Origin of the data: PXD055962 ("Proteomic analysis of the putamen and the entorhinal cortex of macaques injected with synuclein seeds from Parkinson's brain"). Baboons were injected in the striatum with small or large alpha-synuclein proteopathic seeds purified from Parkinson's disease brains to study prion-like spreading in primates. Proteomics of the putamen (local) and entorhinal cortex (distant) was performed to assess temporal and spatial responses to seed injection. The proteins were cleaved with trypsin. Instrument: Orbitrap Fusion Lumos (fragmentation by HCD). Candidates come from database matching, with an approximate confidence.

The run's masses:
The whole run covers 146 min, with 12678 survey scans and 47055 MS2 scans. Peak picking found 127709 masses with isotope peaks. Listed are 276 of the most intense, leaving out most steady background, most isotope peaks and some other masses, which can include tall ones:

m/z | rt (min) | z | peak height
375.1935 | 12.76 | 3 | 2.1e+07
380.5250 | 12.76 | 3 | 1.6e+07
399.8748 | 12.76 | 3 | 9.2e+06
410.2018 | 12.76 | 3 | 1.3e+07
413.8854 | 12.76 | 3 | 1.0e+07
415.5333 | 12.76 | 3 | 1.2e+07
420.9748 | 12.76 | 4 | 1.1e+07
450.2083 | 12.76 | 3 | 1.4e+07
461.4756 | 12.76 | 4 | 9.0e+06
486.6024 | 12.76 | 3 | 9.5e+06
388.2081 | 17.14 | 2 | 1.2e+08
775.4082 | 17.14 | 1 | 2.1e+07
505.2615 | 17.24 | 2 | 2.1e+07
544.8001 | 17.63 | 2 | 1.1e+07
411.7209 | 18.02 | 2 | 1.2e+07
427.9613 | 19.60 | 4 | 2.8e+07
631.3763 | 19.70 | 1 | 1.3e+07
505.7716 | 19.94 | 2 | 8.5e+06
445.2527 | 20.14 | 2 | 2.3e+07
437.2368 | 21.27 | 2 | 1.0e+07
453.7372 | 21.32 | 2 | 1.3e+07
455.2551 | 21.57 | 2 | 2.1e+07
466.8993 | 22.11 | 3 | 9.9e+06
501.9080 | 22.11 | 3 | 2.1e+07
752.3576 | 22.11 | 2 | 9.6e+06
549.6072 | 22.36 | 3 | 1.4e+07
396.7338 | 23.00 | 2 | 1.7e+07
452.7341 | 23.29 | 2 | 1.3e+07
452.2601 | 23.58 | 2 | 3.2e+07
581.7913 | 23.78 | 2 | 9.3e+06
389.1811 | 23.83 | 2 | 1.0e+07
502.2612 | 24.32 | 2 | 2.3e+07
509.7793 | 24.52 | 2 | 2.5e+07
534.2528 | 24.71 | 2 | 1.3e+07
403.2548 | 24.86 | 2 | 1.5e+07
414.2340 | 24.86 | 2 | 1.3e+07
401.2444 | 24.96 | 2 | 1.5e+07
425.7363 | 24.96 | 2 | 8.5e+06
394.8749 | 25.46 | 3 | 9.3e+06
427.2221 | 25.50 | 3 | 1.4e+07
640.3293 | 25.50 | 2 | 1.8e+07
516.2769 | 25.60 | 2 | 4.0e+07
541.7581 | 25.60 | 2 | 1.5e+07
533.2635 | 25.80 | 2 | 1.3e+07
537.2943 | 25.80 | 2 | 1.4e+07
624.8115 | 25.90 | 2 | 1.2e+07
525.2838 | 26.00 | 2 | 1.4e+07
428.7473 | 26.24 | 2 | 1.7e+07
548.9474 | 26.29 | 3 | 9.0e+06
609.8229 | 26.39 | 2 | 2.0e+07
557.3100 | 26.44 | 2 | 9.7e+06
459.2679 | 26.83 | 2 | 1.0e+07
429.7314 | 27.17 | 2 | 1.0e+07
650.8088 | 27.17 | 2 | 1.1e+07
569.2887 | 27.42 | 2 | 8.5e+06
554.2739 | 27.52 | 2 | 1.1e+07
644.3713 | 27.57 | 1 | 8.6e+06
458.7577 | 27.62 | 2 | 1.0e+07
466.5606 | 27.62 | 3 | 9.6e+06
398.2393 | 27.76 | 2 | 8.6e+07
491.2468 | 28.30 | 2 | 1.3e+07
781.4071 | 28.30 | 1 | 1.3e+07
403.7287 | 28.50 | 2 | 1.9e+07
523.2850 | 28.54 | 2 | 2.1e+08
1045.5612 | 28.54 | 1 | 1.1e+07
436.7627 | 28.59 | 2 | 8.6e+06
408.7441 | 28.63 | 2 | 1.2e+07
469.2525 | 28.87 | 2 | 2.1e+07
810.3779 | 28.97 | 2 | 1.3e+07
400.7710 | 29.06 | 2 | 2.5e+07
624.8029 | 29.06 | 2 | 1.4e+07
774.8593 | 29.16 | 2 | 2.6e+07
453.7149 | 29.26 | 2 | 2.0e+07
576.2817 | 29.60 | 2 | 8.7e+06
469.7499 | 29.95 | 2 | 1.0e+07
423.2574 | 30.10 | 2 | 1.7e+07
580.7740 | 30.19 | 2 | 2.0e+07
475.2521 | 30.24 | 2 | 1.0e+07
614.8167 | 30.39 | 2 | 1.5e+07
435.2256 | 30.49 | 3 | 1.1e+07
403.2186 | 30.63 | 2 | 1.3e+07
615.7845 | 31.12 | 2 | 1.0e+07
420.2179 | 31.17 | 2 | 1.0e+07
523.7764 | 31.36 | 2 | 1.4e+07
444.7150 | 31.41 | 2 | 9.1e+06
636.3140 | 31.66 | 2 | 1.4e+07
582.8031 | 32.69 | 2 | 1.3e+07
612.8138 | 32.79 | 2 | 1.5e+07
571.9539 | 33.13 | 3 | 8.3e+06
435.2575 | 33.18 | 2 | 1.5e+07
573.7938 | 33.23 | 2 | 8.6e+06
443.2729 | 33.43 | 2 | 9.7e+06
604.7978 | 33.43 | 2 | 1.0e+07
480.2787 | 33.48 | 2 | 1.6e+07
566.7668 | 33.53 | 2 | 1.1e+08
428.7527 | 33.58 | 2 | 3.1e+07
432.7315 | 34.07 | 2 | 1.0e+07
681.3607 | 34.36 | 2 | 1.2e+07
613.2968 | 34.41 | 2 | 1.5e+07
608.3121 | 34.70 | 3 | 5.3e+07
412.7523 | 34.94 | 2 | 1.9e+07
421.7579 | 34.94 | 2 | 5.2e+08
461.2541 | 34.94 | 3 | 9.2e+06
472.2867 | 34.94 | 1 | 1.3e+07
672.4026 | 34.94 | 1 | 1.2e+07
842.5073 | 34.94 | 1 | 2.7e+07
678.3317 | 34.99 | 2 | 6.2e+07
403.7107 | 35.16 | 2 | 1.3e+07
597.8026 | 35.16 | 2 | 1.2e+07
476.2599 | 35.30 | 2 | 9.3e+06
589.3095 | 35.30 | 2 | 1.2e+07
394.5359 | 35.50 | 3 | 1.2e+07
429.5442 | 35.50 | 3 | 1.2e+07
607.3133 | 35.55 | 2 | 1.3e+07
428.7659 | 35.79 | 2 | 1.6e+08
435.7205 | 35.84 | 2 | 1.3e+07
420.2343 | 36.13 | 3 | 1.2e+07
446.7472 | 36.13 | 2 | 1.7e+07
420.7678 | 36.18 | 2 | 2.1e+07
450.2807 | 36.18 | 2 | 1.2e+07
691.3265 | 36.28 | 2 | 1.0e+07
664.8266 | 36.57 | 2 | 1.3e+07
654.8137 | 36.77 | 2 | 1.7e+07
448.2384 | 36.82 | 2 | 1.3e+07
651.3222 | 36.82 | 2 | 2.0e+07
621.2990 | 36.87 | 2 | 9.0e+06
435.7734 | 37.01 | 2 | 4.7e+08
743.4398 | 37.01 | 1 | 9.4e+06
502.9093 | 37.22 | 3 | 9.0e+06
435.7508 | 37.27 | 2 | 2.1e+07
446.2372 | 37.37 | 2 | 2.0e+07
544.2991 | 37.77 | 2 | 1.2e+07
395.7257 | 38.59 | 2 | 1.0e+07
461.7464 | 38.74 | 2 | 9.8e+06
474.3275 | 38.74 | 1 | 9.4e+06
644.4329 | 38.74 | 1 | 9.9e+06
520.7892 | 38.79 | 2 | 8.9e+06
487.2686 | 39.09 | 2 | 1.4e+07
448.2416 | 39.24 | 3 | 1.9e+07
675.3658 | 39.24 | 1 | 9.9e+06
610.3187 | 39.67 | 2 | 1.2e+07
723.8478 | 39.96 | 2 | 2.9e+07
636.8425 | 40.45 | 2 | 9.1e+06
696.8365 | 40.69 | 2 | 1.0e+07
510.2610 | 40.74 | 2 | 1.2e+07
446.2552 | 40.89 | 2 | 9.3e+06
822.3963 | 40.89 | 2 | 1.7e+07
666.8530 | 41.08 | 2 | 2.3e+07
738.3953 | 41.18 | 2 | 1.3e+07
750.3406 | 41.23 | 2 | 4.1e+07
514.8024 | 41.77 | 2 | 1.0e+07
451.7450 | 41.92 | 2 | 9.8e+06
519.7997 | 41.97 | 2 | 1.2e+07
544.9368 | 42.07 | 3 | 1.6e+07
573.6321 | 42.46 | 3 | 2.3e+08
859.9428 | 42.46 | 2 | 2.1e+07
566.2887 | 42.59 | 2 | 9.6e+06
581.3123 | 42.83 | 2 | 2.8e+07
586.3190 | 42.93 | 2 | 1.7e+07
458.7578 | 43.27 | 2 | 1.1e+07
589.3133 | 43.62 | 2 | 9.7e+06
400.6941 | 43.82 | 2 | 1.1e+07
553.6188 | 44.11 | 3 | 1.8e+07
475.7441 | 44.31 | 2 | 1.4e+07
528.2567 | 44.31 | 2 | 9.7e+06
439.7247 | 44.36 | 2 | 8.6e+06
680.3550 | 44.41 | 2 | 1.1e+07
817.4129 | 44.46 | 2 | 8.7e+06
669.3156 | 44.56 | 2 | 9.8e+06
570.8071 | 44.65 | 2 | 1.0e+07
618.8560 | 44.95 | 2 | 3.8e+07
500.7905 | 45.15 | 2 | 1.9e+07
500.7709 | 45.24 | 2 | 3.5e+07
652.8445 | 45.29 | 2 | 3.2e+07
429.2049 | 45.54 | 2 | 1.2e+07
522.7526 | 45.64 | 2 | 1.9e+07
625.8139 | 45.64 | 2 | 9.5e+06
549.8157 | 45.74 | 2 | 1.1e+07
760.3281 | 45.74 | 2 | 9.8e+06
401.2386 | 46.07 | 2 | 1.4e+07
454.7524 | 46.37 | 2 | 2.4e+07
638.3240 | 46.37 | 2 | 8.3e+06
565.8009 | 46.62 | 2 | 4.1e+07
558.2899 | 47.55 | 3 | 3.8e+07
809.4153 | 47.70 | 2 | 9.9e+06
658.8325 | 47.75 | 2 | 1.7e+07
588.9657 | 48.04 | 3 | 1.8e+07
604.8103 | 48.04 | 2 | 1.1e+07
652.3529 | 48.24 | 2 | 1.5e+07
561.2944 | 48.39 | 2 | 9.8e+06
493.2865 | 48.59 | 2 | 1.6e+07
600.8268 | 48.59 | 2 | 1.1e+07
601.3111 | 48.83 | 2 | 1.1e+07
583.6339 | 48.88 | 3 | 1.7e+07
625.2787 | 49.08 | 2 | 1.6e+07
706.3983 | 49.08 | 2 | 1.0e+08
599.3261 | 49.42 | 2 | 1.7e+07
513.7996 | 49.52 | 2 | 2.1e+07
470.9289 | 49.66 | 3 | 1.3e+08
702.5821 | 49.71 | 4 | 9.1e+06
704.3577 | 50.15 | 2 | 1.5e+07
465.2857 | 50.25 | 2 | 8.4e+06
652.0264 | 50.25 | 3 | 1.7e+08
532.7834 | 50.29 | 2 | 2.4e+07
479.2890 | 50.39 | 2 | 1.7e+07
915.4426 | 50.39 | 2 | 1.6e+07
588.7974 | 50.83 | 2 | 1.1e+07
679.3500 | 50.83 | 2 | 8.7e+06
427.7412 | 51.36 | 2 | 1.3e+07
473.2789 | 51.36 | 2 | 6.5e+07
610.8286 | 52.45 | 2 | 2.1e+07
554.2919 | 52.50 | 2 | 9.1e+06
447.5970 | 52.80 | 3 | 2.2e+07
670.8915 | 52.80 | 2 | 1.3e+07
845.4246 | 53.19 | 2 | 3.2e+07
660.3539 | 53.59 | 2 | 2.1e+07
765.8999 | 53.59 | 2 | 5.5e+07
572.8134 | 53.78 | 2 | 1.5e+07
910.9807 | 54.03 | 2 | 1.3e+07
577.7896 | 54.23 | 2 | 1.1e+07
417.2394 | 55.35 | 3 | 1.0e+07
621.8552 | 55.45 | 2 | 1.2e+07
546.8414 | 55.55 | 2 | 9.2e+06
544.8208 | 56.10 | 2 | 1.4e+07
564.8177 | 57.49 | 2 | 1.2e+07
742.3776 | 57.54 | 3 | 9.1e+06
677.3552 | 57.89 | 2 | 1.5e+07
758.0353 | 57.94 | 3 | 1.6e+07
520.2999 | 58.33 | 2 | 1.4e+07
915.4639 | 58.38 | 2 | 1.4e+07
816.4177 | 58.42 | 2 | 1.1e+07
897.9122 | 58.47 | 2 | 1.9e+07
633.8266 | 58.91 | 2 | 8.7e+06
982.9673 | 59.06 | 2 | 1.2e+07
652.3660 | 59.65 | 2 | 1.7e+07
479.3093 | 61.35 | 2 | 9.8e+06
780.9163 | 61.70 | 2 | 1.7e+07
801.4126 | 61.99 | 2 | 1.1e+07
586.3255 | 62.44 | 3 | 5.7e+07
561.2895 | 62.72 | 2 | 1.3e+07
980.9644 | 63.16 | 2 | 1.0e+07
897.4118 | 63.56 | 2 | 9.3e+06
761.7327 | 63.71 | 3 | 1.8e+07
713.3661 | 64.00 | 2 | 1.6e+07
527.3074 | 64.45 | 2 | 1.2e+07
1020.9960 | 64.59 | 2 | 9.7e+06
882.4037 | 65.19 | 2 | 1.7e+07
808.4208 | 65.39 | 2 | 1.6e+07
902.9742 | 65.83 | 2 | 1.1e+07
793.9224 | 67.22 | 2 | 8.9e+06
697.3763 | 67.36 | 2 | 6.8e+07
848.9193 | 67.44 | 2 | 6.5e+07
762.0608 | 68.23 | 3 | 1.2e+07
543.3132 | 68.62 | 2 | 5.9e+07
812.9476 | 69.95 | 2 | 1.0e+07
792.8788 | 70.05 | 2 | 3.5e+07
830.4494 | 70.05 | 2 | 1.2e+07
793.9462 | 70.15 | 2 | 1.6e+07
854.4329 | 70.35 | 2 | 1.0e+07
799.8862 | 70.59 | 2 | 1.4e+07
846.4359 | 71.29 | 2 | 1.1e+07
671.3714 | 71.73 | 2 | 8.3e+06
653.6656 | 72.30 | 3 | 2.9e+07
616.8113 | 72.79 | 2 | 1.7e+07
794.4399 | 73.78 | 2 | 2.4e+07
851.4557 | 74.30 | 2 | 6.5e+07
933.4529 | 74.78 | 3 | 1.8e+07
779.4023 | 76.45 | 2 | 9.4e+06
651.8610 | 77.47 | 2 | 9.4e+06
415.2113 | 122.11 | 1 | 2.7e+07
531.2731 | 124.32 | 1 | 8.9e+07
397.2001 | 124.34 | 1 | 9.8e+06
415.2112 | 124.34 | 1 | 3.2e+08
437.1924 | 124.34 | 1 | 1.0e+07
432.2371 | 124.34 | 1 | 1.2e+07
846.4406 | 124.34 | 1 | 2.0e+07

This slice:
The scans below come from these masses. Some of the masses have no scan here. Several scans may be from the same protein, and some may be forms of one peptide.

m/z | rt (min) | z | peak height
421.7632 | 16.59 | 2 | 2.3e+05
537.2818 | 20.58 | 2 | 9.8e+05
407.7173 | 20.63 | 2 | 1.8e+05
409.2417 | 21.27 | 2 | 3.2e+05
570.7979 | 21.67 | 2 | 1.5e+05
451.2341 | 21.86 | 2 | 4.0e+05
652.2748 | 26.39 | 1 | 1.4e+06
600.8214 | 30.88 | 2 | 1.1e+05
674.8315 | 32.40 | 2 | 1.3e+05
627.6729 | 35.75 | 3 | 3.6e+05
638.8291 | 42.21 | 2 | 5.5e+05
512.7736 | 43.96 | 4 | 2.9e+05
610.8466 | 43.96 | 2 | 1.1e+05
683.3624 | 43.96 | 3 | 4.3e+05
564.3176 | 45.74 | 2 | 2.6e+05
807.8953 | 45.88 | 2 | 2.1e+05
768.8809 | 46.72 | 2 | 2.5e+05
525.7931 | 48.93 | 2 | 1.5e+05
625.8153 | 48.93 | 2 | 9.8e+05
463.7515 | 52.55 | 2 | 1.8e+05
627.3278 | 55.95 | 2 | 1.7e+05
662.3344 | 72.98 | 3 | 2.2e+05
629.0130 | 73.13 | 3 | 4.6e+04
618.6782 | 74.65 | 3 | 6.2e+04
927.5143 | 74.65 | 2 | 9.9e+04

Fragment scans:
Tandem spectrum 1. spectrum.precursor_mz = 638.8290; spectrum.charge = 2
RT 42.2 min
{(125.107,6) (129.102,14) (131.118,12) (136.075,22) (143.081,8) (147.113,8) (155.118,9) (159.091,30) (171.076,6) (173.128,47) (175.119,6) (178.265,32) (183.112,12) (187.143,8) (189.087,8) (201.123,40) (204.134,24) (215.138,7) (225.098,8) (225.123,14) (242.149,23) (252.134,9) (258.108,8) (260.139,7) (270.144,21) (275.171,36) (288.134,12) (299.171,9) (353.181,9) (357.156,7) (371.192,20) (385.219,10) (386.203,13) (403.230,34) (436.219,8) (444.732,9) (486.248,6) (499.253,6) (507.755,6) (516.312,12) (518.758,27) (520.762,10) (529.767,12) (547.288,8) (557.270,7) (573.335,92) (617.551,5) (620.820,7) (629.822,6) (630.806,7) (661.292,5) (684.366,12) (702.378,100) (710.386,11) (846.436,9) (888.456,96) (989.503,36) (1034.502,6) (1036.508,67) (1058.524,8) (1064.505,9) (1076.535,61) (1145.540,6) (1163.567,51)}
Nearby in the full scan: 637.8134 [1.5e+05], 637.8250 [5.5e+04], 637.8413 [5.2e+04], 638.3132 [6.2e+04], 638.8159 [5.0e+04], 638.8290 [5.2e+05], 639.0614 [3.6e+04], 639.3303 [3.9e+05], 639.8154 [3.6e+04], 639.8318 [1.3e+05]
Leading candidate: LSSTWEGIQAGK (99%)
Protein: Transaldolase (TALDO1, A0A096N709, Papio anubis)
What each peak is:
129.102  y1-18
147.113  y1
159.091  imm. W
171.076  ST-18 internal
173.128  a2
183.112  b2-18
189.087  ST internal
201.123  b2
204.134  y2
242.149  IQ internal
260.139  TW-28 internal
270.144  b3-18
275.171  y3
288.134  TW internal
299.171  GIQ internal
371.192  b4-18
385.219  y4-18
386.203  y4-17
403.230  y4
436.219  y8-17(2+)
444.732  y8(2+)
486.248  y9-18(2+)
516.312  y5
529.767  y10-18(2+)
557.270  b5-18
573.335  y6
629.822  parent-18(2+)
684.366  y7-18
702.378  y7
888.456  y8
989.503  y9
1058.524  y10-18
1076.535  y10
1163.567  y11

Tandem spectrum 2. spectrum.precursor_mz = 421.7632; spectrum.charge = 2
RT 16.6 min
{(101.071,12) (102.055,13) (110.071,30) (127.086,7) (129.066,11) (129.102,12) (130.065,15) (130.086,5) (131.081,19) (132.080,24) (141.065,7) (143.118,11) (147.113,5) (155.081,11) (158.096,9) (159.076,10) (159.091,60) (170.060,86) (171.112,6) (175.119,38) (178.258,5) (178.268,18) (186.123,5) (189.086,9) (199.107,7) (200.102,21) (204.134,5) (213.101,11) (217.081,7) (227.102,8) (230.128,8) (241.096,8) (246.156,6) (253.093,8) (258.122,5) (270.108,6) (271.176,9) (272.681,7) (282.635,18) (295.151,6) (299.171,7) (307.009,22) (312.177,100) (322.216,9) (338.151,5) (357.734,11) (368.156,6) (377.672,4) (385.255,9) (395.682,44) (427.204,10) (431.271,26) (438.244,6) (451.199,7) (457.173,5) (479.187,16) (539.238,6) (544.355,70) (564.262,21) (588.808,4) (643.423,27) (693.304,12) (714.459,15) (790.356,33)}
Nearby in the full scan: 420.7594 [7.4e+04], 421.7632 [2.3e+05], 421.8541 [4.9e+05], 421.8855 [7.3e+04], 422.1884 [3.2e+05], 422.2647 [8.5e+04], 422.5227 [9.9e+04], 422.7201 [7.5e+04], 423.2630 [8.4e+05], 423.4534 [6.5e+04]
Leading candidate: GAAVIK(+57.02)AR (90%)
Protein: Malate dehydrogenase (MDH1, A0A2I3MVX8, Papio anubis)
What each peak is:
101.071  a2
129.066  b2
175.119  y1
200.102  b3
246.156  y2
271.176  a4
272.681  y4(2+)
299.171  b4
322.216  y5(2+)
357.734  y6(2+)
431.271  y3
544.355  y4
643.423  y5
714.459  y6

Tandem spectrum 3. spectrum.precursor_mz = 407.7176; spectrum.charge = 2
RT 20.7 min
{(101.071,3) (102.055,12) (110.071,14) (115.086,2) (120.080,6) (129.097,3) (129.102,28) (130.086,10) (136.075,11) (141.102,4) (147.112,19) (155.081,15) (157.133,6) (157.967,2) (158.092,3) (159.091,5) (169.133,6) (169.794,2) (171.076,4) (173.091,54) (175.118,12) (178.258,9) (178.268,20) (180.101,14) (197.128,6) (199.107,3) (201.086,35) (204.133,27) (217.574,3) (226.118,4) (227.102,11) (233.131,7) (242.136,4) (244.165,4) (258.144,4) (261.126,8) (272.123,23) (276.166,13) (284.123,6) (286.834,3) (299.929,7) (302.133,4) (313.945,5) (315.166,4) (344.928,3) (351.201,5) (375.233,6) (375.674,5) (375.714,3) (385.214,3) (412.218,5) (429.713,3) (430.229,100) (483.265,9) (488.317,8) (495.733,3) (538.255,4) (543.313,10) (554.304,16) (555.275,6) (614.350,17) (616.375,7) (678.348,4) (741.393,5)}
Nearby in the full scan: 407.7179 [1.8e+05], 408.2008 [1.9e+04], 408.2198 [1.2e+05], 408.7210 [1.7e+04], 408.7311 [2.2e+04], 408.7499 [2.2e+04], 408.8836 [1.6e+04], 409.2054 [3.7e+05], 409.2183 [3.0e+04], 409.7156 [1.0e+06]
Leading candidate: AEAIPEGK (99%)
Protein: G protein regulated inducer of neurite outgrowth 1 (GPRIN1, A0A096NAL5, Papio anubis)
What each peak is:
102.055  imm. E
129.102  y1-18
130.086  y1-17
147.112  y1
173.091  a2
199.107  PE-28 internal
201.086  b2
204.133  y2
227.102  PE internal
272.123  b3
284.123  PEG internal
315.166  y3-18
412.218  y4-18
430.229  y4
543.313  y5
614.350  y6

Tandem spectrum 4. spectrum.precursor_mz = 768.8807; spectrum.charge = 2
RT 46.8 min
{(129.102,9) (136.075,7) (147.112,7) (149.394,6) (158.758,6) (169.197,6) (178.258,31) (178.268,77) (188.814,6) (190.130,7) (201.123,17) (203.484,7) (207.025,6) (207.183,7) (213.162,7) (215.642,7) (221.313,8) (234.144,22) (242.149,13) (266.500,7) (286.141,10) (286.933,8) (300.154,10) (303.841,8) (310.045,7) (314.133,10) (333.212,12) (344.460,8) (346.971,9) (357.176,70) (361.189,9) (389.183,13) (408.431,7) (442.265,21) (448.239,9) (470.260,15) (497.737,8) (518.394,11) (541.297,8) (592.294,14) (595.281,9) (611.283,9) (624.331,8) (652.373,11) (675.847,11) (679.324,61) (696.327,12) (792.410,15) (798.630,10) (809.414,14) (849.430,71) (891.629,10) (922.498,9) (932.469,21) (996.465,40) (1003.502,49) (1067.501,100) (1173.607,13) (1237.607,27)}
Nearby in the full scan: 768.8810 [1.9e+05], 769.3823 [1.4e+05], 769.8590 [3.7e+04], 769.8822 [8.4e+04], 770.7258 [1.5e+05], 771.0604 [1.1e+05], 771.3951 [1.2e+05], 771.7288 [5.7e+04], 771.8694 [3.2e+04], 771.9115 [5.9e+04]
Leading candidate: ADIGIAM(+15.99)GISGSDVSK (99%)
Protein: Sodium/potassium-transporting ATPase subunit alpha (ATP1A2, A0A096ML67, Papio anubis)
What each peak is:
129.102  y1-18
147.112  y1
201.123  IS internal
234.144  y2
242.149  GIA internal
286.141  DIG internal
300.154  b3
333.212  y3
357.176  b4
389.183  GIAM(+15.99) internal
442.265  a5
448.239  y4
470.260  b5
541.297  b6
592.294  y6
624.331  b7-64
675.847  y14(2+)
679.324  y7
792.410  y8
849.430  y9
932.469  y10-64
996.465  y10
1003.502  y11-64
1067.501  y11
1173.607  y13-64
1237.607  y13

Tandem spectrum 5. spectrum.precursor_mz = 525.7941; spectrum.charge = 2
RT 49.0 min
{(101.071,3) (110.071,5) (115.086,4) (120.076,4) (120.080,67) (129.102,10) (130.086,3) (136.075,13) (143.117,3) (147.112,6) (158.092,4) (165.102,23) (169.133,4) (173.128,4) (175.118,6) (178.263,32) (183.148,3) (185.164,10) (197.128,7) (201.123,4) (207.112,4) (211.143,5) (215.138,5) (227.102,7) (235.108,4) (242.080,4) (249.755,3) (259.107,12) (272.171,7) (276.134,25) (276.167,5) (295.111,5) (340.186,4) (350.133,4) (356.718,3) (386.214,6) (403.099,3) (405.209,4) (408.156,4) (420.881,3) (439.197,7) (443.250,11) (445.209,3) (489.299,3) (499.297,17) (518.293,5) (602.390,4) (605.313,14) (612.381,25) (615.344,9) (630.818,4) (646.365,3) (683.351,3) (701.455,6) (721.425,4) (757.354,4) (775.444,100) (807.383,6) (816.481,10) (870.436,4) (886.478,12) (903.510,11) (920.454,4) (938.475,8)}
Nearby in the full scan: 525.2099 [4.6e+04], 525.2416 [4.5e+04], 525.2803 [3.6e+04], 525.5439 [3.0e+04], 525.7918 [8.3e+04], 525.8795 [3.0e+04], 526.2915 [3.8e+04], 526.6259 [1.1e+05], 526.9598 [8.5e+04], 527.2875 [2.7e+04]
Leading candidate: FSDVLQTIK (95%)
Protein: 1-phosphatidylinositol 4,5-bisphosphate phosphodiesterase gamma (PLCG1, A0A096NXD8, Papio anubis)
What each peak is:
101.071  imm. Q
120.080  imm. F
129.102  y1-18
130.086  y1-17
147.112  y1
207.112  a2
235.108  b2
350.133  b3
443.250  y8-18(2+)
489.299  y4
602.390  y5
701.455  y6
816.481  y7
886.478  b8-18
903.510  y8
Looks chimeric with: FQYLLNPR, charge 2, m/z 525.79; its peaks: y1 175.118, y2 272.171, b2 276.134, y3 386.214, b3 439.197, y4 499.297, y5 612.381, y6 775.444

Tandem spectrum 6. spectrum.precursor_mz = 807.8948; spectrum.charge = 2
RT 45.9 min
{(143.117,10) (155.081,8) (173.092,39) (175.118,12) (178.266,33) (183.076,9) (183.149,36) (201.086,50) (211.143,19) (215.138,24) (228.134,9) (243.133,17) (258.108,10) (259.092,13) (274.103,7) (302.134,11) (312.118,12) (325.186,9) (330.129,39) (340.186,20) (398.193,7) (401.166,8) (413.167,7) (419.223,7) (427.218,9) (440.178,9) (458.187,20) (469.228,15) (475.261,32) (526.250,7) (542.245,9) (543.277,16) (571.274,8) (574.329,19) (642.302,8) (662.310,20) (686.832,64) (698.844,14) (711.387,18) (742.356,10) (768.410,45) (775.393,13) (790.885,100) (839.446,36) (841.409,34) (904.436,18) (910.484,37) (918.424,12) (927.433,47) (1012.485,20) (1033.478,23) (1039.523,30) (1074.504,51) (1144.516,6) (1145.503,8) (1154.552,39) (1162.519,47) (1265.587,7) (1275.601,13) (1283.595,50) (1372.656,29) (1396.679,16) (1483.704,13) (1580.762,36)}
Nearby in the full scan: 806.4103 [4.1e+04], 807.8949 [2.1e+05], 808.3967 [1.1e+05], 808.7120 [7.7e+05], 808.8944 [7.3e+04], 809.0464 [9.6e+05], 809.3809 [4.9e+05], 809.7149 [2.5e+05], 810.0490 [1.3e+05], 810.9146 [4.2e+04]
Leading candidate: LEPLEEEINEGNTK (99%)
Protein: N-terminal EF-hand calcium-binding protein 1 (NECAB1, A0A096N1L9, Papio anubis)
What each peak is:
215.138  a2
243.133  b2
340.186  b3
419.223  y4
469.228  EPLE internal
662.310  y6
686.832  y12(2+)
775.393  y7
904.436  y8
1033.478  y9
1144.516  y10-18
1145.503  y10-17
1162.519  y10
1275.601  y11
1372.656  y12
Looks chimeric with: AEEAGIGDTPSLEDEAAGHVTQAR, charge 3, m/z 808.71; its peaks: y1 175.118, b2 201.086, b3 330.129, b4 401.166, b5 458.187, y4 475.261, b6 571.274, y5 574.329, y6 711.387, y7 768.410, y8 839.446, y9 910.484, y10 1039.523, y11 1154.552, y12 1283.595, y13 1396.679, y14 1483.704, y15 1580.762

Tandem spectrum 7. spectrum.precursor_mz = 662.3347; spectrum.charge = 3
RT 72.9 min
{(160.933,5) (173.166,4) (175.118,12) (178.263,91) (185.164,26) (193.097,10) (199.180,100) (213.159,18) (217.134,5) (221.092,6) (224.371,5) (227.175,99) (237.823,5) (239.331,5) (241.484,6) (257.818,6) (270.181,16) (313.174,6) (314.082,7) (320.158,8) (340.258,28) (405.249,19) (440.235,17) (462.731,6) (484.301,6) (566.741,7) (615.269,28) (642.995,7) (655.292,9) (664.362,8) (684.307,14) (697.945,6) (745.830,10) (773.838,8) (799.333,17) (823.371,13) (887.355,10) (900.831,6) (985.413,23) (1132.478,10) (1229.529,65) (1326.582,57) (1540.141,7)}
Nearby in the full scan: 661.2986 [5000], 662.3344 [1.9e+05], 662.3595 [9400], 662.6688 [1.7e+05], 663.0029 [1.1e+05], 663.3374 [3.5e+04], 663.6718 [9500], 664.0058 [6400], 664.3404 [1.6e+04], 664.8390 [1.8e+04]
Leading candidate: ILLVGYPPFWDEDQHR (99%)
Protein: calcium/calmodulin-dependent protein kinase (CAMK2A, A0A2I3MCB0, Papio anubis)
What each peak is:
175.118  y1
185.164  LV-28 internal
193.097  GY-28 internal
199.180  a2
213.159  LV internal
221.092  GY internal
227.175  b2
270.181  LVG internal
320.158  VGY internal
340.258  b3
440.235  y3
566.741  y8(2+)
615.269  y9(2+)
684.307  y5
773.838  y12(2+)
799.333  y6
823.371  y13(2+)
985.413  y7
1132.478  y8
1229.529  y9
1326.582  y10

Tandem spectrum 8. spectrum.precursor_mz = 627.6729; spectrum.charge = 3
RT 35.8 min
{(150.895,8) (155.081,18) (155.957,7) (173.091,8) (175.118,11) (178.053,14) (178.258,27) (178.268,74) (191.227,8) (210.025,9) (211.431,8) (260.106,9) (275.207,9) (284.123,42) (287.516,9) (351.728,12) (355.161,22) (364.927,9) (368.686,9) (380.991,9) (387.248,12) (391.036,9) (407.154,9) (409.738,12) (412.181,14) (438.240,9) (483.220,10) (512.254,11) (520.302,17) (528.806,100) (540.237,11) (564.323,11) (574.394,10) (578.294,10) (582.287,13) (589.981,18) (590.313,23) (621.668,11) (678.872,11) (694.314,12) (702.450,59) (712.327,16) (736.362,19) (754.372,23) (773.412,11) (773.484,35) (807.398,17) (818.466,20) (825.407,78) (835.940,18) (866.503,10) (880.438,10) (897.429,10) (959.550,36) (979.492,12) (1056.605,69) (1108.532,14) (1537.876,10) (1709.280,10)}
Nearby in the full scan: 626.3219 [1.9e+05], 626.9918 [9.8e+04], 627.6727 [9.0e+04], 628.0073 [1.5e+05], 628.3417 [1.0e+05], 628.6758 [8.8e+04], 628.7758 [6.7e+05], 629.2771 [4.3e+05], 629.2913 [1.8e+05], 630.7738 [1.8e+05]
Leading candidate: LPGQEGATAPGEAGAVSLKK (98%)
Protein: G protein regulated inducer of neurite outgrowth 1 (GPRIN1, A0A096NAL5, Papio anubis)
What each peak is:
155.081  PG internal
173.091  AT internal
275.207  y2
284.123  PGE internal
351.728  y7(2+)
355.161  APGE internal
387.248  y8(2+)
412.181  PGQE internal
483.220  PGEAGA internal
528.806  y11(2+)
540.237  PGQEGA internal
564.323  y12(2+)
574.394  y5
582.287  b6
589.981  y19(3+)
590.313  y19(3+) 13C
621.668  parent-18(3+)
678.872  y15(2+)
702.450  y7
736.362  b8-18
754.372  b8
773.484  y8
807.398  b9-18
825.407  b9
835.940  y18(2+)
959.550  y10
979.492  b11
1056.605  y11
1108.532  b12

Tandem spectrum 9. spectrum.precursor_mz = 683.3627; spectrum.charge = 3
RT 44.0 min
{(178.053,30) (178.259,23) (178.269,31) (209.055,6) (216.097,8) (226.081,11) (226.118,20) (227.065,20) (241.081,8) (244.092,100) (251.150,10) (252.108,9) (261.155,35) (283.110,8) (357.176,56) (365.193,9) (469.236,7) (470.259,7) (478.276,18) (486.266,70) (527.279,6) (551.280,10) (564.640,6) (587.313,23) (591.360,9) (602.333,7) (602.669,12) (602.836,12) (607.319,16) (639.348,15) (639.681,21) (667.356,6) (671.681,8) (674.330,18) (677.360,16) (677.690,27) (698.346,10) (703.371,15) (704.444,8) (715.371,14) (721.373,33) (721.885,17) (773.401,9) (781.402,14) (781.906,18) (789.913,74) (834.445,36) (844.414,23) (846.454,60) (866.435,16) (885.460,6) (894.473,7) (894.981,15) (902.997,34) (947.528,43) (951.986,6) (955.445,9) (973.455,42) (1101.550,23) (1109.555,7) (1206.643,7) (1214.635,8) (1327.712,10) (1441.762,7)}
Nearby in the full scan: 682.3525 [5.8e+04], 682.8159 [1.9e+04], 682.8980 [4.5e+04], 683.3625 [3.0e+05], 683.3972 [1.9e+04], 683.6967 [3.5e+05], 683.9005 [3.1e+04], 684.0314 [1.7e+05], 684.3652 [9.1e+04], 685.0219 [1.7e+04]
Leading candidate: DQLIHNLLKEEQTPQNK (99%)
Protein: L-lactate dehydrogenase (LDHA, A0A2I3LGL2, Papio anubis)
What each peak is:
216.097  a2
226.081  b2-18
226.118  PQ internal
227.065  b2-17
244.092  b2
251.150  IH internal
252.108  HN internal
261.155  y2
357.176  b3
365.193  IHN internal
469.236  y4-17
470.259  b4
478.276  LIHN internal
486.266  y4
551.280  y9(2+)
564.640  y14(3+)
587.313  y5
602.333  y15(3+)
602.669  y15(3+) 13C
602.836  b10(2+)
607.319  b5
667.356  b11(2+)
677.360  parent-18(3+)
677.690  parent-17(3+)
698.346  y6-17
715.371  y6
773.401  b13-17(2+)
781.402  y13-17(2+)
781.906  b13(2+)
789.913  y13(2+)
834.445  b7
844.414  y7
846.454  y14(2+)
885.460  b15-18(2+)
894.473  b15(2+)
894.981  b15(2+) 13C
902.997  y15(2+)
947.528  b8
955.445  y8-18
973.455  y8
1101.550  y9
1214.635  y10
1327.712  y11
1441.762  y12

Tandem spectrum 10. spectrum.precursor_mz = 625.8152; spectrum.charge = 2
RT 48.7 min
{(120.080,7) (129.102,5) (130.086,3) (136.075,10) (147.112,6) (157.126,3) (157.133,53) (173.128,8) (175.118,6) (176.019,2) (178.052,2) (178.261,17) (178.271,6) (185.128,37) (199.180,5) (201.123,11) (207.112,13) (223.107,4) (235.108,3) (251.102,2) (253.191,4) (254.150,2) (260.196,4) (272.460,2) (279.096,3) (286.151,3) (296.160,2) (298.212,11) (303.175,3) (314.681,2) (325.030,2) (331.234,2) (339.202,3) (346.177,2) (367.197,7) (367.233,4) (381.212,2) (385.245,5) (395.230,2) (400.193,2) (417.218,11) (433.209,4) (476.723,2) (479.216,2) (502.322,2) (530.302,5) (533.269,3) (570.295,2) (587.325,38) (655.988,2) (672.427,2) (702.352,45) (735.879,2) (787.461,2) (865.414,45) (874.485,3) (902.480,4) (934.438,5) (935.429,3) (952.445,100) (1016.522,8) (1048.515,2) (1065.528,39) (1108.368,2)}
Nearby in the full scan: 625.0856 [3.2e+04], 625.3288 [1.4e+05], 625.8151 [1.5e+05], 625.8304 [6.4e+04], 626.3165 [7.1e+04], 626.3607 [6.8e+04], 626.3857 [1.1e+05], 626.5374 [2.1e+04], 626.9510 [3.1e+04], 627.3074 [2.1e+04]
Leading candidate: SFNDDAVLIEK (90%)
Protein: Methylcrotonoyl-CoA carboxylase subunit alpha, mitochondrial (MCCC1, A0A096MR47, Papio anubis)
What each peak is:
120.080  imm. F
129.102  y1-18
130.086  y1-17
147.112  y1
207.112  a2
235.108  b2
502.322  y4
672.427  y6
787.461  y7
902.480  y8
1016.522  y9

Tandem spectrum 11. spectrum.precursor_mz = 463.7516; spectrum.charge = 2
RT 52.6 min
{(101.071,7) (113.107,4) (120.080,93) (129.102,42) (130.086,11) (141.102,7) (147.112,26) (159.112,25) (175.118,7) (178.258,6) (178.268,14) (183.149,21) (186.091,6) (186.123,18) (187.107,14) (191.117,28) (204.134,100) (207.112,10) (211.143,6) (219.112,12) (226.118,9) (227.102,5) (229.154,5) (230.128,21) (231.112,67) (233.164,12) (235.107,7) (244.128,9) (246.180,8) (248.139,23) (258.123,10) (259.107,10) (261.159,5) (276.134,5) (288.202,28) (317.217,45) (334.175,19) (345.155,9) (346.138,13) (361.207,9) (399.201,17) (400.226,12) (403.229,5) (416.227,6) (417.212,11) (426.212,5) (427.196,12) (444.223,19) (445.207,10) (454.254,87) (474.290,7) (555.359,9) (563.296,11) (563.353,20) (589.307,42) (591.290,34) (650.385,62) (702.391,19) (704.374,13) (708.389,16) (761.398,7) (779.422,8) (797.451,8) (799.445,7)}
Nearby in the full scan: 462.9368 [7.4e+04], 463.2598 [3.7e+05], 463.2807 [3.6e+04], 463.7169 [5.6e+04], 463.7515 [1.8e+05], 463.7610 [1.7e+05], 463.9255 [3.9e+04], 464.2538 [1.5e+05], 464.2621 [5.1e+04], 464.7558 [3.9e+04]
Leading candidate: no confident match
Some peaks fit a peptide that may have been co-isolated: AGPIWDLR, charge 2, m/z 464.26; its peaks: y1 175.118, b3 226.118, y2 288.202, y3 403.229, y4 589.307, y5 702.391, y6 799.445

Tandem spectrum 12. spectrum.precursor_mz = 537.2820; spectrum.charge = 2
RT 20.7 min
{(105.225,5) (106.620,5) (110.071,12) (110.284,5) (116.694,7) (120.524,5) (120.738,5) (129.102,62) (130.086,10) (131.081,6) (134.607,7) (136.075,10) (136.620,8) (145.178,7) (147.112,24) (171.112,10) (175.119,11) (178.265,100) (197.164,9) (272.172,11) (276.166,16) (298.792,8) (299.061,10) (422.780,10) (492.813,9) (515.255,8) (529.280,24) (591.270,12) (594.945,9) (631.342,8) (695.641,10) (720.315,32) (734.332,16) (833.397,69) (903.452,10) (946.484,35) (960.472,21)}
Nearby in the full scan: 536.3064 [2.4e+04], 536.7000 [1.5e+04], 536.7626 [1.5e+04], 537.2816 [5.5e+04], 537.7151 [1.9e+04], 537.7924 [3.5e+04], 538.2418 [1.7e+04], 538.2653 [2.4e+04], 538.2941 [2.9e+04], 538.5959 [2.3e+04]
Leading candidate: LGGSQQDQIK (90%)
Protein: Transaldolase (TALDO1, A0A096N709, Papio anubis)
What each peak is:
129.102  y1-18
130.086  y1-17
147.112  y1
171.112  b2
631.342  y5
903.452  y8
960.472  y9
Looks chimeric with: KLLEGEETR, charge 2, m/z 537.79; its peaks: y1 175.119, y2 276.166, y5 591.270, y6 720.315, y7 833.397, y8 946.484

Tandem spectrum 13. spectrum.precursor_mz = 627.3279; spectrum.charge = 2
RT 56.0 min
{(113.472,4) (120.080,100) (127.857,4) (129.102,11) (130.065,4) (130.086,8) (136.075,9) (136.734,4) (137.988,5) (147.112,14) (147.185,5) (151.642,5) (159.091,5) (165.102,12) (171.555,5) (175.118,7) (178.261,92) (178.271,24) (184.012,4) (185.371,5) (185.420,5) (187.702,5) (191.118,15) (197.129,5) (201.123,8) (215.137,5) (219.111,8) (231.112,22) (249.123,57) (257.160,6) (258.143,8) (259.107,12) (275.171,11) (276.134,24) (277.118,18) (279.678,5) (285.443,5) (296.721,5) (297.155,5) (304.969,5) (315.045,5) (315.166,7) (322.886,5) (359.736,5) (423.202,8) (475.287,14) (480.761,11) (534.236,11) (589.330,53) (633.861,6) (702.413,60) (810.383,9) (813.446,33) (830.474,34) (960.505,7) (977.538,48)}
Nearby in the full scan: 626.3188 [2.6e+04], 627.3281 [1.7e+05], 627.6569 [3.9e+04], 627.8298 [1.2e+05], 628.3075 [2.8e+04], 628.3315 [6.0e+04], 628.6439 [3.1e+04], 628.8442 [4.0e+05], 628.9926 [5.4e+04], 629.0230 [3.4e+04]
Leading candidate: EFFQINSLQK (99%)
Protein: glutathione transferase (A0A2I3MAK1, Papio anubis)
What each peak is:
120.080  imm. F
129.102  y1-18
130.086  y1-17
147.112  y1
201.123  SL internal
249.123  a2
257.160  y2-18
258.143  y2-17
259.107  b2-18
275.171  y2
276.134  FQ internal
277.118  b2
297.155  INS-18 internal
315.166  INS internal
423.202  FFQ internal
475.287  y4
480.761  y8-17(2+)
534.236  b4-18
589.330  y5
702.413  y6
813.446  y7-17
830.474  y7
960.505  y8-17
977.538  y8

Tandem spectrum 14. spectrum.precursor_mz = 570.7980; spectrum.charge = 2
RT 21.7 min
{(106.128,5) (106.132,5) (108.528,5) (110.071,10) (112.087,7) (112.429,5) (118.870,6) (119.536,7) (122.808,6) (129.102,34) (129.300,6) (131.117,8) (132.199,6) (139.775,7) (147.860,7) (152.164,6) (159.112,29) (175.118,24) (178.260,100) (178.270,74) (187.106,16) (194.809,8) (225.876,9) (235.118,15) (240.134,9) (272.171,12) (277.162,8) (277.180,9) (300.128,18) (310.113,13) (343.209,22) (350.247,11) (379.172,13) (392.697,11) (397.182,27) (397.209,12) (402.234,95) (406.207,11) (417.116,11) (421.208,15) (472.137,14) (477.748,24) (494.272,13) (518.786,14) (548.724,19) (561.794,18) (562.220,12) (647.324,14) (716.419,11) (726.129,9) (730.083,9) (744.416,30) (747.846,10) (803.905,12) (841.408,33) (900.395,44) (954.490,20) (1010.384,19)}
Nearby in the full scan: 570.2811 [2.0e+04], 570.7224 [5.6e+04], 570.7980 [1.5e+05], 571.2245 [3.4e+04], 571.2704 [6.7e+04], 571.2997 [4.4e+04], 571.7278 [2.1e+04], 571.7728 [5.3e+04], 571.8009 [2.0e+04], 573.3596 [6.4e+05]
Leading candidate: SVIGHLHPHGS (99%)
Protein: Isocitrate dehydrogenase [NAD] subunit, mitochondrial (IDH3B, A0A2I3MNR4, Papio anubis)
What each peak is:
110.071  imm. H
159.112  a2
187.106  b2
300.128  y3
379.172  y4-18
392.697  y7(2+)
397.182  y4
421.208  y8(2+)
477.748  y9(2+)
494.272  b5
561.794  parent-18(2+)
647.324  y6
716.419  a7
744.416  b7
841.408  y8
954.490  y9

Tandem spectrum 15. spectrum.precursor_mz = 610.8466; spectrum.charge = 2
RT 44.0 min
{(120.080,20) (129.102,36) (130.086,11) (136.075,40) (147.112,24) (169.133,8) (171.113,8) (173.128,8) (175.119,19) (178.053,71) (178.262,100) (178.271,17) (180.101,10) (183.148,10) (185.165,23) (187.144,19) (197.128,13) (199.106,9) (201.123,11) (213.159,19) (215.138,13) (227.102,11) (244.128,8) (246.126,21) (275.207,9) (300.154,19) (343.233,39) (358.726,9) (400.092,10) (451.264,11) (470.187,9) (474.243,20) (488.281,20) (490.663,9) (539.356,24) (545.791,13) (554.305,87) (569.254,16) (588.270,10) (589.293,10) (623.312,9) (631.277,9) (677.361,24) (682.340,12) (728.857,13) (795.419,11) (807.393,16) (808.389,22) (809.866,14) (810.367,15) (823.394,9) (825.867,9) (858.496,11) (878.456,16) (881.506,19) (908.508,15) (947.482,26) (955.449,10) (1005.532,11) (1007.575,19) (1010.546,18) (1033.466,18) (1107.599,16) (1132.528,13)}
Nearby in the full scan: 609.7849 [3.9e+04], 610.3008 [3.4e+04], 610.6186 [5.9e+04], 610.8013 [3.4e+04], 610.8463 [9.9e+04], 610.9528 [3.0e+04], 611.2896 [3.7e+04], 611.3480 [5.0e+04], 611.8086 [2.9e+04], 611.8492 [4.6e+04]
Leading candidate: IPENEVPVPVK (99%)
Protein: Intersectin-1 (ITSN1, A9CB04, Papio anubis)
What each peak is:
129.102  y1-18
130.086  y1-17
147.112  y1
183.148  a2
343.233  y3
470.187  PENE internal
539.356  y5
545.791  y10-17(2+)
554.305  y10(2+)
569.254  PENEV internal
682.340  b6
878.456  b8
881.506  y8
1010.546  y9
1107.599  y10

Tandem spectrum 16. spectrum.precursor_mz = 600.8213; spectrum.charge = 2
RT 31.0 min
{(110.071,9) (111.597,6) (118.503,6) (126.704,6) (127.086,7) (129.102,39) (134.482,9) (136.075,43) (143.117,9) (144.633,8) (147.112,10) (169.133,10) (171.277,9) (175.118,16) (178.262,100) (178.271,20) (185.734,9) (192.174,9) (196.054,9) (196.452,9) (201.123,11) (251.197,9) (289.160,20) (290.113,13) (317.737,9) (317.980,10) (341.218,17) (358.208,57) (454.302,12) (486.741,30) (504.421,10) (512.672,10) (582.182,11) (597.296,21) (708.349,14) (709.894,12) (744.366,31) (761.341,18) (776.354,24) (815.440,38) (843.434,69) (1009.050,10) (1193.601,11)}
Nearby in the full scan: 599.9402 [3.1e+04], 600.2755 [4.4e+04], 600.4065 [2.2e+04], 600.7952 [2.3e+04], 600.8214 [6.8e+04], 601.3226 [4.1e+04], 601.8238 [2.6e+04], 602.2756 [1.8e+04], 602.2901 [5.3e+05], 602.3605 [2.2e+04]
Leading candidate: RVEPDFVPNK (90%)
Protein: Serine/threonine-protein kinase 32C (STK32C, A0A096NSV8, Papio anubis)
What each peak is:
129.102  y1-18
147.112  y1
358.208  y3
597.296  b5
744.366  b6
815.440  a7
843.434  b7

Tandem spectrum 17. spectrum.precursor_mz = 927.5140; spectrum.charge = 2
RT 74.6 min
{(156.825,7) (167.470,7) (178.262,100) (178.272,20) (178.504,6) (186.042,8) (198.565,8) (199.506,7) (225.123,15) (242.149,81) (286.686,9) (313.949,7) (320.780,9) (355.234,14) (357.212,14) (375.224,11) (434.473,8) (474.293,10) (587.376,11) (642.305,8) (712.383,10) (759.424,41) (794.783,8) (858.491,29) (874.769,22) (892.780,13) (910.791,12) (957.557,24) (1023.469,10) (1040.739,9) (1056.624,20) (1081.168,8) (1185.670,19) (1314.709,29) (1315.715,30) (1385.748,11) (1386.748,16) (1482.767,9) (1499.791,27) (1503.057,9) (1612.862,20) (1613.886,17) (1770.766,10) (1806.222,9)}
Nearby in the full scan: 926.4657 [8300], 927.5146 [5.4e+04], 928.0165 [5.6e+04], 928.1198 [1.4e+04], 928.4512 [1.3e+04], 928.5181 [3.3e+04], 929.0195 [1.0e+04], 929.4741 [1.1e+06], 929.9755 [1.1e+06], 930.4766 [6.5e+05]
Leading candidate: IQINAEEVVVGDLVEVK (99%)
Protein: Sodium/potassium-transporting ATPase subunit alpha (ATP1A2, A0A096ML67, Papio anubis)
What each peak is:
225.123  b2-17
242.149  b2
355.234  b3
357.212  y3-18
375.224  y3
474.293  y4
587.376  y5
759.424  y7
858.491  y8
957.557  y9
1056.624  y10
1185.670  y11
1314.709  y12
1315.715  y12 13C
1385.748  y13
1386.748  y13 13C
1482.767  y14-17
1499.791  y14
1612.862  y15

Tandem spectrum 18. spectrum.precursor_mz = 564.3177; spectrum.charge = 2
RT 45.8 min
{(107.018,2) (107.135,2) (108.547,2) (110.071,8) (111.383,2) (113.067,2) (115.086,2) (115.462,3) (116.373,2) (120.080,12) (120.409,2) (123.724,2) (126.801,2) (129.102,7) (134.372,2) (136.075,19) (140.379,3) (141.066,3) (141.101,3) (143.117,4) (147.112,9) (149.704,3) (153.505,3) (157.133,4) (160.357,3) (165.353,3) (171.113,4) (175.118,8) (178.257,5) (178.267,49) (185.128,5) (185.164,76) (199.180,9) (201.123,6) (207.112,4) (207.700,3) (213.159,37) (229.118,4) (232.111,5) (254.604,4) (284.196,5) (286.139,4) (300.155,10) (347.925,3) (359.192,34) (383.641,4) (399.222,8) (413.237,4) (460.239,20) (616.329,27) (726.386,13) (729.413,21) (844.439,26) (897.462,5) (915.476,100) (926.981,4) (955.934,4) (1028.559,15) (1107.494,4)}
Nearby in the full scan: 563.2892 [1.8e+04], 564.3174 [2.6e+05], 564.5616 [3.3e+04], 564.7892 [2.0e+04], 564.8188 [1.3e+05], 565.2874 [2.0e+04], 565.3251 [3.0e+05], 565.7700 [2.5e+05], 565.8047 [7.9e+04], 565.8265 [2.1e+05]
Leading candidate: VLADLGVTPDK (99%)
Protein: Protein kinase C epsilon type (PRKCE, A0A8I5NUI2, Papio anubis)
What each peak is:
129.102  y1-18
143.117  LG-28 internal
147.112  y1
157.133  LA-28 internal
171.113  LG internal
185.128  LA internal
185.164  a2
201.123  VT internal
213.159  b2
229.118  DL internal
284.196  b3
286.139  DLG internal
300.155  y6-17(2+)
359.192  y3
399.222  b4
413.237  LADL internal
460.239  y4
616.329  y6
729.413  y7
844.439  y8
897.462  y9-18
915.476  y9
1028.559  y10

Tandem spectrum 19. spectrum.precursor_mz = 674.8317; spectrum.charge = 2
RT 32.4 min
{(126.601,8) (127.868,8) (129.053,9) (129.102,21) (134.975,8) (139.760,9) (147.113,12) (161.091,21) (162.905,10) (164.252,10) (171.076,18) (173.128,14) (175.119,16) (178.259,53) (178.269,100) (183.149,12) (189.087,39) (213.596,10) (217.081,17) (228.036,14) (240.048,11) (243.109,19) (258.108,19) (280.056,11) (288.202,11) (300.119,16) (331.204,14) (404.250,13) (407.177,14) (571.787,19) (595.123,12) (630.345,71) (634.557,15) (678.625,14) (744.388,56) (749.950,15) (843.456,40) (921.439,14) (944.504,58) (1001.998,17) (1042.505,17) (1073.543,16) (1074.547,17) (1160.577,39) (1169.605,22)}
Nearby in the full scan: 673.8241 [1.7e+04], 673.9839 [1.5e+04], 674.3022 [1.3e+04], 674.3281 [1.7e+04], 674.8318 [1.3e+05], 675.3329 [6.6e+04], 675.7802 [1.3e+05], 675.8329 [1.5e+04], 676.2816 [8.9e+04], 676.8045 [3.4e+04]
Leading candidate: TSSETVNPESLGK (99%)
Protein: G protein regulated inducer of neurite outgrowth 1 (GPRIN1, A0A096NAL5, Papio anubis)
What each peak is:
129.102  y1-18
147.113  y1
161.091  a2
171.076  b2-18
189.087  b2
217.081  SE internal
258.108  b3-18
404.250  y4
571.787  y11-18(2+)
630.345  y6
744.388  y7
843.456  y8
944.504  y9
1073.543  y10
1074.547  y10 13C
1160.577  y11

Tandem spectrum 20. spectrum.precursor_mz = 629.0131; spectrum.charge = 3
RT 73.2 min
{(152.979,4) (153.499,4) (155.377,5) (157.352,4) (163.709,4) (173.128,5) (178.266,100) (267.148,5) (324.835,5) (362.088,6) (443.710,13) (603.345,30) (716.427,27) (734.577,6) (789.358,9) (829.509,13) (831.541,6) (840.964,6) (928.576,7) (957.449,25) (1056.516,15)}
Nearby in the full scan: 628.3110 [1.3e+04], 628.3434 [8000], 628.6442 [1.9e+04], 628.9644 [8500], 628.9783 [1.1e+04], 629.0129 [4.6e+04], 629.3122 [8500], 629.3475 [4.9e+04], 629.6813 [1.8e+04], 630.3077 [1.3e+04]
Leading candidate: SSLKEEDPAVLISEVLR (90%)
Protein: Mitochondrial fission regulator (MTFR1L, A0A096MZ02, Papio anubis)
What each peak is:
443.710  b8(2+)
603.345  y5
716.427  y6
789.358  b7
829.509  y7
928.576  y8
957.449  b9
1056.516  b10

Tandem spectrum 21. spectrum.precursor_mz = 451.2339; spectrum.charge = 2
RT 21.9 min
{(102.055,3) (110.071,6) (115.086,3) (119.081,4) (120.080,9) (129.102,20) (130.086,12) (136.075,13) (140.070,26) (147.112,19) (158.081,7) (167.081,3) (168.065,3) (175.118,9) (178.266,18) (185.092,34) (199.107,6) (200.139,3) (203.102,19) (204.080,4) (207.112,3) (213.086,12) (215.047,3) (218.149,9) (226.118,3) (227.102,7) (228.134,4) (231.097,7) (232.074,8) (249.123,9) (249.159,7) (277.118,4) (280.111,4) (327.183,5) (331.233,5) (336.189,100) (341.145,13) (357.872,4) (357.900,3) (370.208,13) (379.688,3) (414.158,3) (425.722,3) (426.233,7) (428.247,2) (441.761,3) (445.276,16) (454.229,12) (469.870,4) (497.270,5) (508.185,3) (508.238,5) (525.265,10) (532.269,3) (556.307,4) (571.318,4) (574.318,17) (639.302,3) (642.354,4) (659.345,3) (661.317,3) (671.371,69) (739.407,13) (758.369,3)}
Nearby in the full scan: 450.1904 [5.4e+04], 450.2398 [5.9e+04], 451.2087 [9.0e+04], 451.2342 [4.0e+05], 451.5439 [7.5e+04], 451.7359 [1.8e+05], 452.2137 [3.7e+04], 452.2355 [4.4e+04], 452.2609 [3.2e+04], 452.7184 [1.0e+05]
Leading candidate: ETPENLAK (99%)
Protein: Phenylalanine--tRNA ligase beta subunit (FARSB, A0A8I5N3V5, Papio anubis)
What each peak is:
102.055  a1
129.102  y1-18
130.086  y1-17
147.112  y1
199.107  TP internal
200.139  y2-18
203.102  a2
213.086  b2-18
218.149  y2
227.102  PE internal
228.134  NL internal
231.097  b2
327.183  y6-18(2+)
331.233  y3
336.189  y6(2+)
341.145  PEN internal
428.247  y4-17
445.276  y4
454.229  PENL internal
525.265  PENLA internal
556.307  y5-18
574.318  y5
671.371  y6

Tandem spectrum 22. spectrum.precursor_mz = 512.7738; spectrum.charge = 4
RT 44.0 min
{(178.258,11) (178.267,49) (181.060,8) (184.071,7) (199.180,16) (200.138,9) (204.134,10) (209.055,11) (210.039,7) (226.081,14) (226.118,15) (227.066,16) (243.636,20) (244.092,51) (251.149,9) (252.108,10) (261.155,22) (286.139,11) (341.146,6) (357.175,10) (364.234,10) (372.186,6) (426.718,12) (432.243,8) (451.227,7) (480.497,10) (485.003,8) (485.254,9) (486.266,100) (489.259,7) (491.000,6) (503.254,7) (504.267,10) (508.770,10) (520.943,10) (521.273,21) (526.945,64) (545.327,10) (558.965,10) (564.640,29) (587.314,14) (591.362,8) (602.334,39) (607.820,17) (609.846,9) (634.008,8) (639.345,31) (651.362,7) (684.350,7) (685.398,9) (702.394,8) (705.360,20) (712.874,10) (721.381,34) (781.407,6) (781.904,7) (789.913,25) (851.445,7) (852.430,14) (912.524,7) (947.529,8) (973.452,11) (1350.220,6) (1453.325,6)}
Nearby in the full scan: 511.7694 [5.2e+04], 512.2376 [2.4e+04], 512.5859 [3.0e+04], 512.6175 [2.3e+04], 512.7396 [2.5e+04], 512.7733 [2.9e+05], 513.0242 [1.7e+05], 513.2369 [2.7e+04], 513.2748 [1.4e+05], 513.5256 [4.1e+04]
Same neutral mass as scan 9, at another charge and at about the same time. Recurring here: that scan's b13(2+), y2, y4, y5, y8, y13(2+), y14(3+) and y15(3+).
Leading candidate: DQLIHNLLKEEQTPQNK (99%)
Protein: L-lactate dehydrogenase (LDHA, A0A2I3LGL2, Papio anubis)
What each peak is:
226.081  b2-18
226.118  PQ internal
227.066  b2-17
243.636  y4(2+)
244.092  b2
251.149  IH internal
252.108  HN internal
261.155  y2
357.175  b3
364.234  LIH internal
372.186  y3-17
486.266  y4
526.945  y13(3+)
564.640  y14(3+)
587.314  y5
602.334  y15(3+)
607.820  y10(2+)
712.874  y12-17(2+)
721.381  y12(2+)
781.407  y13-17(2+)
781.904  b13(2+)
789.913  y13(2+)
947.529  b8
973.452  y8

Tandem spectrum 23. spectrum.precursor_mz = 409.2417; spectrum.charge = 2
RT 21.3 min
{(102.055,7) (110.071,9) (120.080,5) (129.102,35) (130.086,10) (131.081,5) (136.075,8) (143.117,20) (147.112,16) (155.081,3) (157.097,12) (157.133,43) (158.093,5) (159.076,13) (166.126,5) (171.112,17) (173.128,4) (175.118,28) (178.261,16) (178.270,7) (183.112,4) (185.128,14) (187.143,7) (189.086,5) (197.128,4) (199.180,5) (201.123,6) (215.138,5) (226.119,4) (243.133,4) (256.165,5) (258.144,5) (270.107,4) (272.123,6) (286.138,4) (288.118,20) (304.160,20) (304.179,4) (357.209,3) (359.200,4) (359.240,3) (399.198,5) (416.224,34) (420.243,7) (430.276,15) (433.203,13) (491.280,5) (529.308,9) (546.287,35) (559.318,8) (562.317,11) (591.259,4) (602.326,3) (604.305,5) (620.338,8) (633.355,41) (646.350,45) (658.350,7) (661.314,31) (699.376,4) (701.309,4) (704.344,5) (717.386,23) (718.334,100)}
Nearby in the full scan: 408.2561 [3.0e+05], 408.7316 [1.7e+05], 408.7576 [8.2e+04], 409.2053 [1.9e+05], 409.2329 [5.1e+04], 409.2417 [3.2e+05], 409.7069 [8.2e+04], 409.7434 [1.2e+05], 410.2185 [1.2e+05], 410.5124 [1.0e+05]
Leading candidate: ALAAASSVK (99%)
Protein: Doublecortin domain-containing protein (A0A2I3NF72, Papio anubis)
What each peak is:
129.102  y1-18
130.086  y1-17
147.112  y1
157.133  a2
185.128  b2
256.165  b3
420.243  y4
491.280  y5
562.317  y6
633.355  y7
Looks chimeric with: VGDLEER, charge 2, m/z 409.21; its peaks: b2 157.097, y1 175.118, b3 272.123, y2 304.160, y3 433.203, y4 546.287, y5 661.314, y6 718.334

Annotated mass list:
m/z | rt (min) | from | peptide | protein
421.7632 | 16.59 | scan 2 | GAAVIK(+57.02)AR | MDH1
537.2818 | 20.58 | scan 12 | LGGSQQDQIK | TALDO1
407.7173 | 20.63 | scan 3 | AEAIPEGK | GPRIN1
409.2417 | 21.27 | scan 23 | ALAAASSVK | Doublecortin domain-containing protein (A0A2I3NF72)
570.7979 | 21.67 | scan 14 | SVIGHLHPHGS | IDH3B
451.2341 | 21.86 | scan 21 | ETPENLAK | FARSB
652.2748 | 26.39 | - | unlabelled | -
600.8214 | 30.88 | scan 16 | RVEPDFVPNK | STK32C
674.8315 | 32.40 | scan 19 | TSSETVNPESLGK | GPRIN1
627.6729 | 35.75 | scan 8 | LPGQEGATAPGEAGAVSLKK | GPRIN1
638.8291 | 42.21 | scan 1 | LSSTWEGIQAGK | TALDO1
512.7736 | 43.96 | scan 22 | DQLIHNLLKEEQTPQNK | LDHA
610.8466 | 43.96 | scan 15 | IPENEVPVPVK | ITSN1
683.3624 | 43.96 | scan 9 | DQLIHNLLKEEQTPQNK | LDHA
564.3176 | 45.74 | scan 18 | VLADLGVTPDK | PRKCE
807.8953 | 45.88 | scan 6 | LEPLEEEINEGNTK | NECAB1
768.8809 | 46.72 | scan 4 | ADIGIAM(+15.99)GISGSDVSK | ATP1A2
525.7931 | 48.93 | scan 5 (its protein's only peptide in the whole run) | FSDVLQTIK | PLCG1 (rests on one peptide)
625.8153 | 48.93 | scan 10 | SFNDDAVLIEK | MCCC1
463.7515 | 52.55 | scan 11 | unlabelled | -
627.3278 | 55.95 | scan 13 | EFFQINSLQK | glutathione transferase (A0A2I3MAK1)
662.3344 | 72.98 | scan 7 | ILLVGYPPFWDEDQHR | CAMK2A
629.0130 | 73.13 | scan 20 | SSLKEEDPAVLISEVLR | MTFR1L
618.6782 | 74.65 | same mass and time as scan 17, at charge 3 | IQINAEEVVVGDLVEVK | ATP1A2
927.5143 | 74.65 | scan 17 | IQINAEEVVVGDLVEVK | ATP1A2

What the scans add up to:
- Scans 1 and 12: 2 peptides of Transaldolase (TALDO1, A0A096N709, Papio anubis). These scans cover residues 152-161 and 223-234 of its 417 residues.
- Scans 3, 8 and 19: 3 peptides of G protein regulated inducer of neurite outgrowth 1 (GPRIN1, A0A096NAL5, Papio anubis). These scans cover residues 473-485, 597-604 and 641-660 of its 1013 residues.
- Scans 4 and 17: 2 peptides of Sodium/potassium-transporting ATPase subunit alpha (ATP1A2, A0A096ML67, Papio anubis). These scans cover residues 176-192 and 725-740 of its 1061 residues.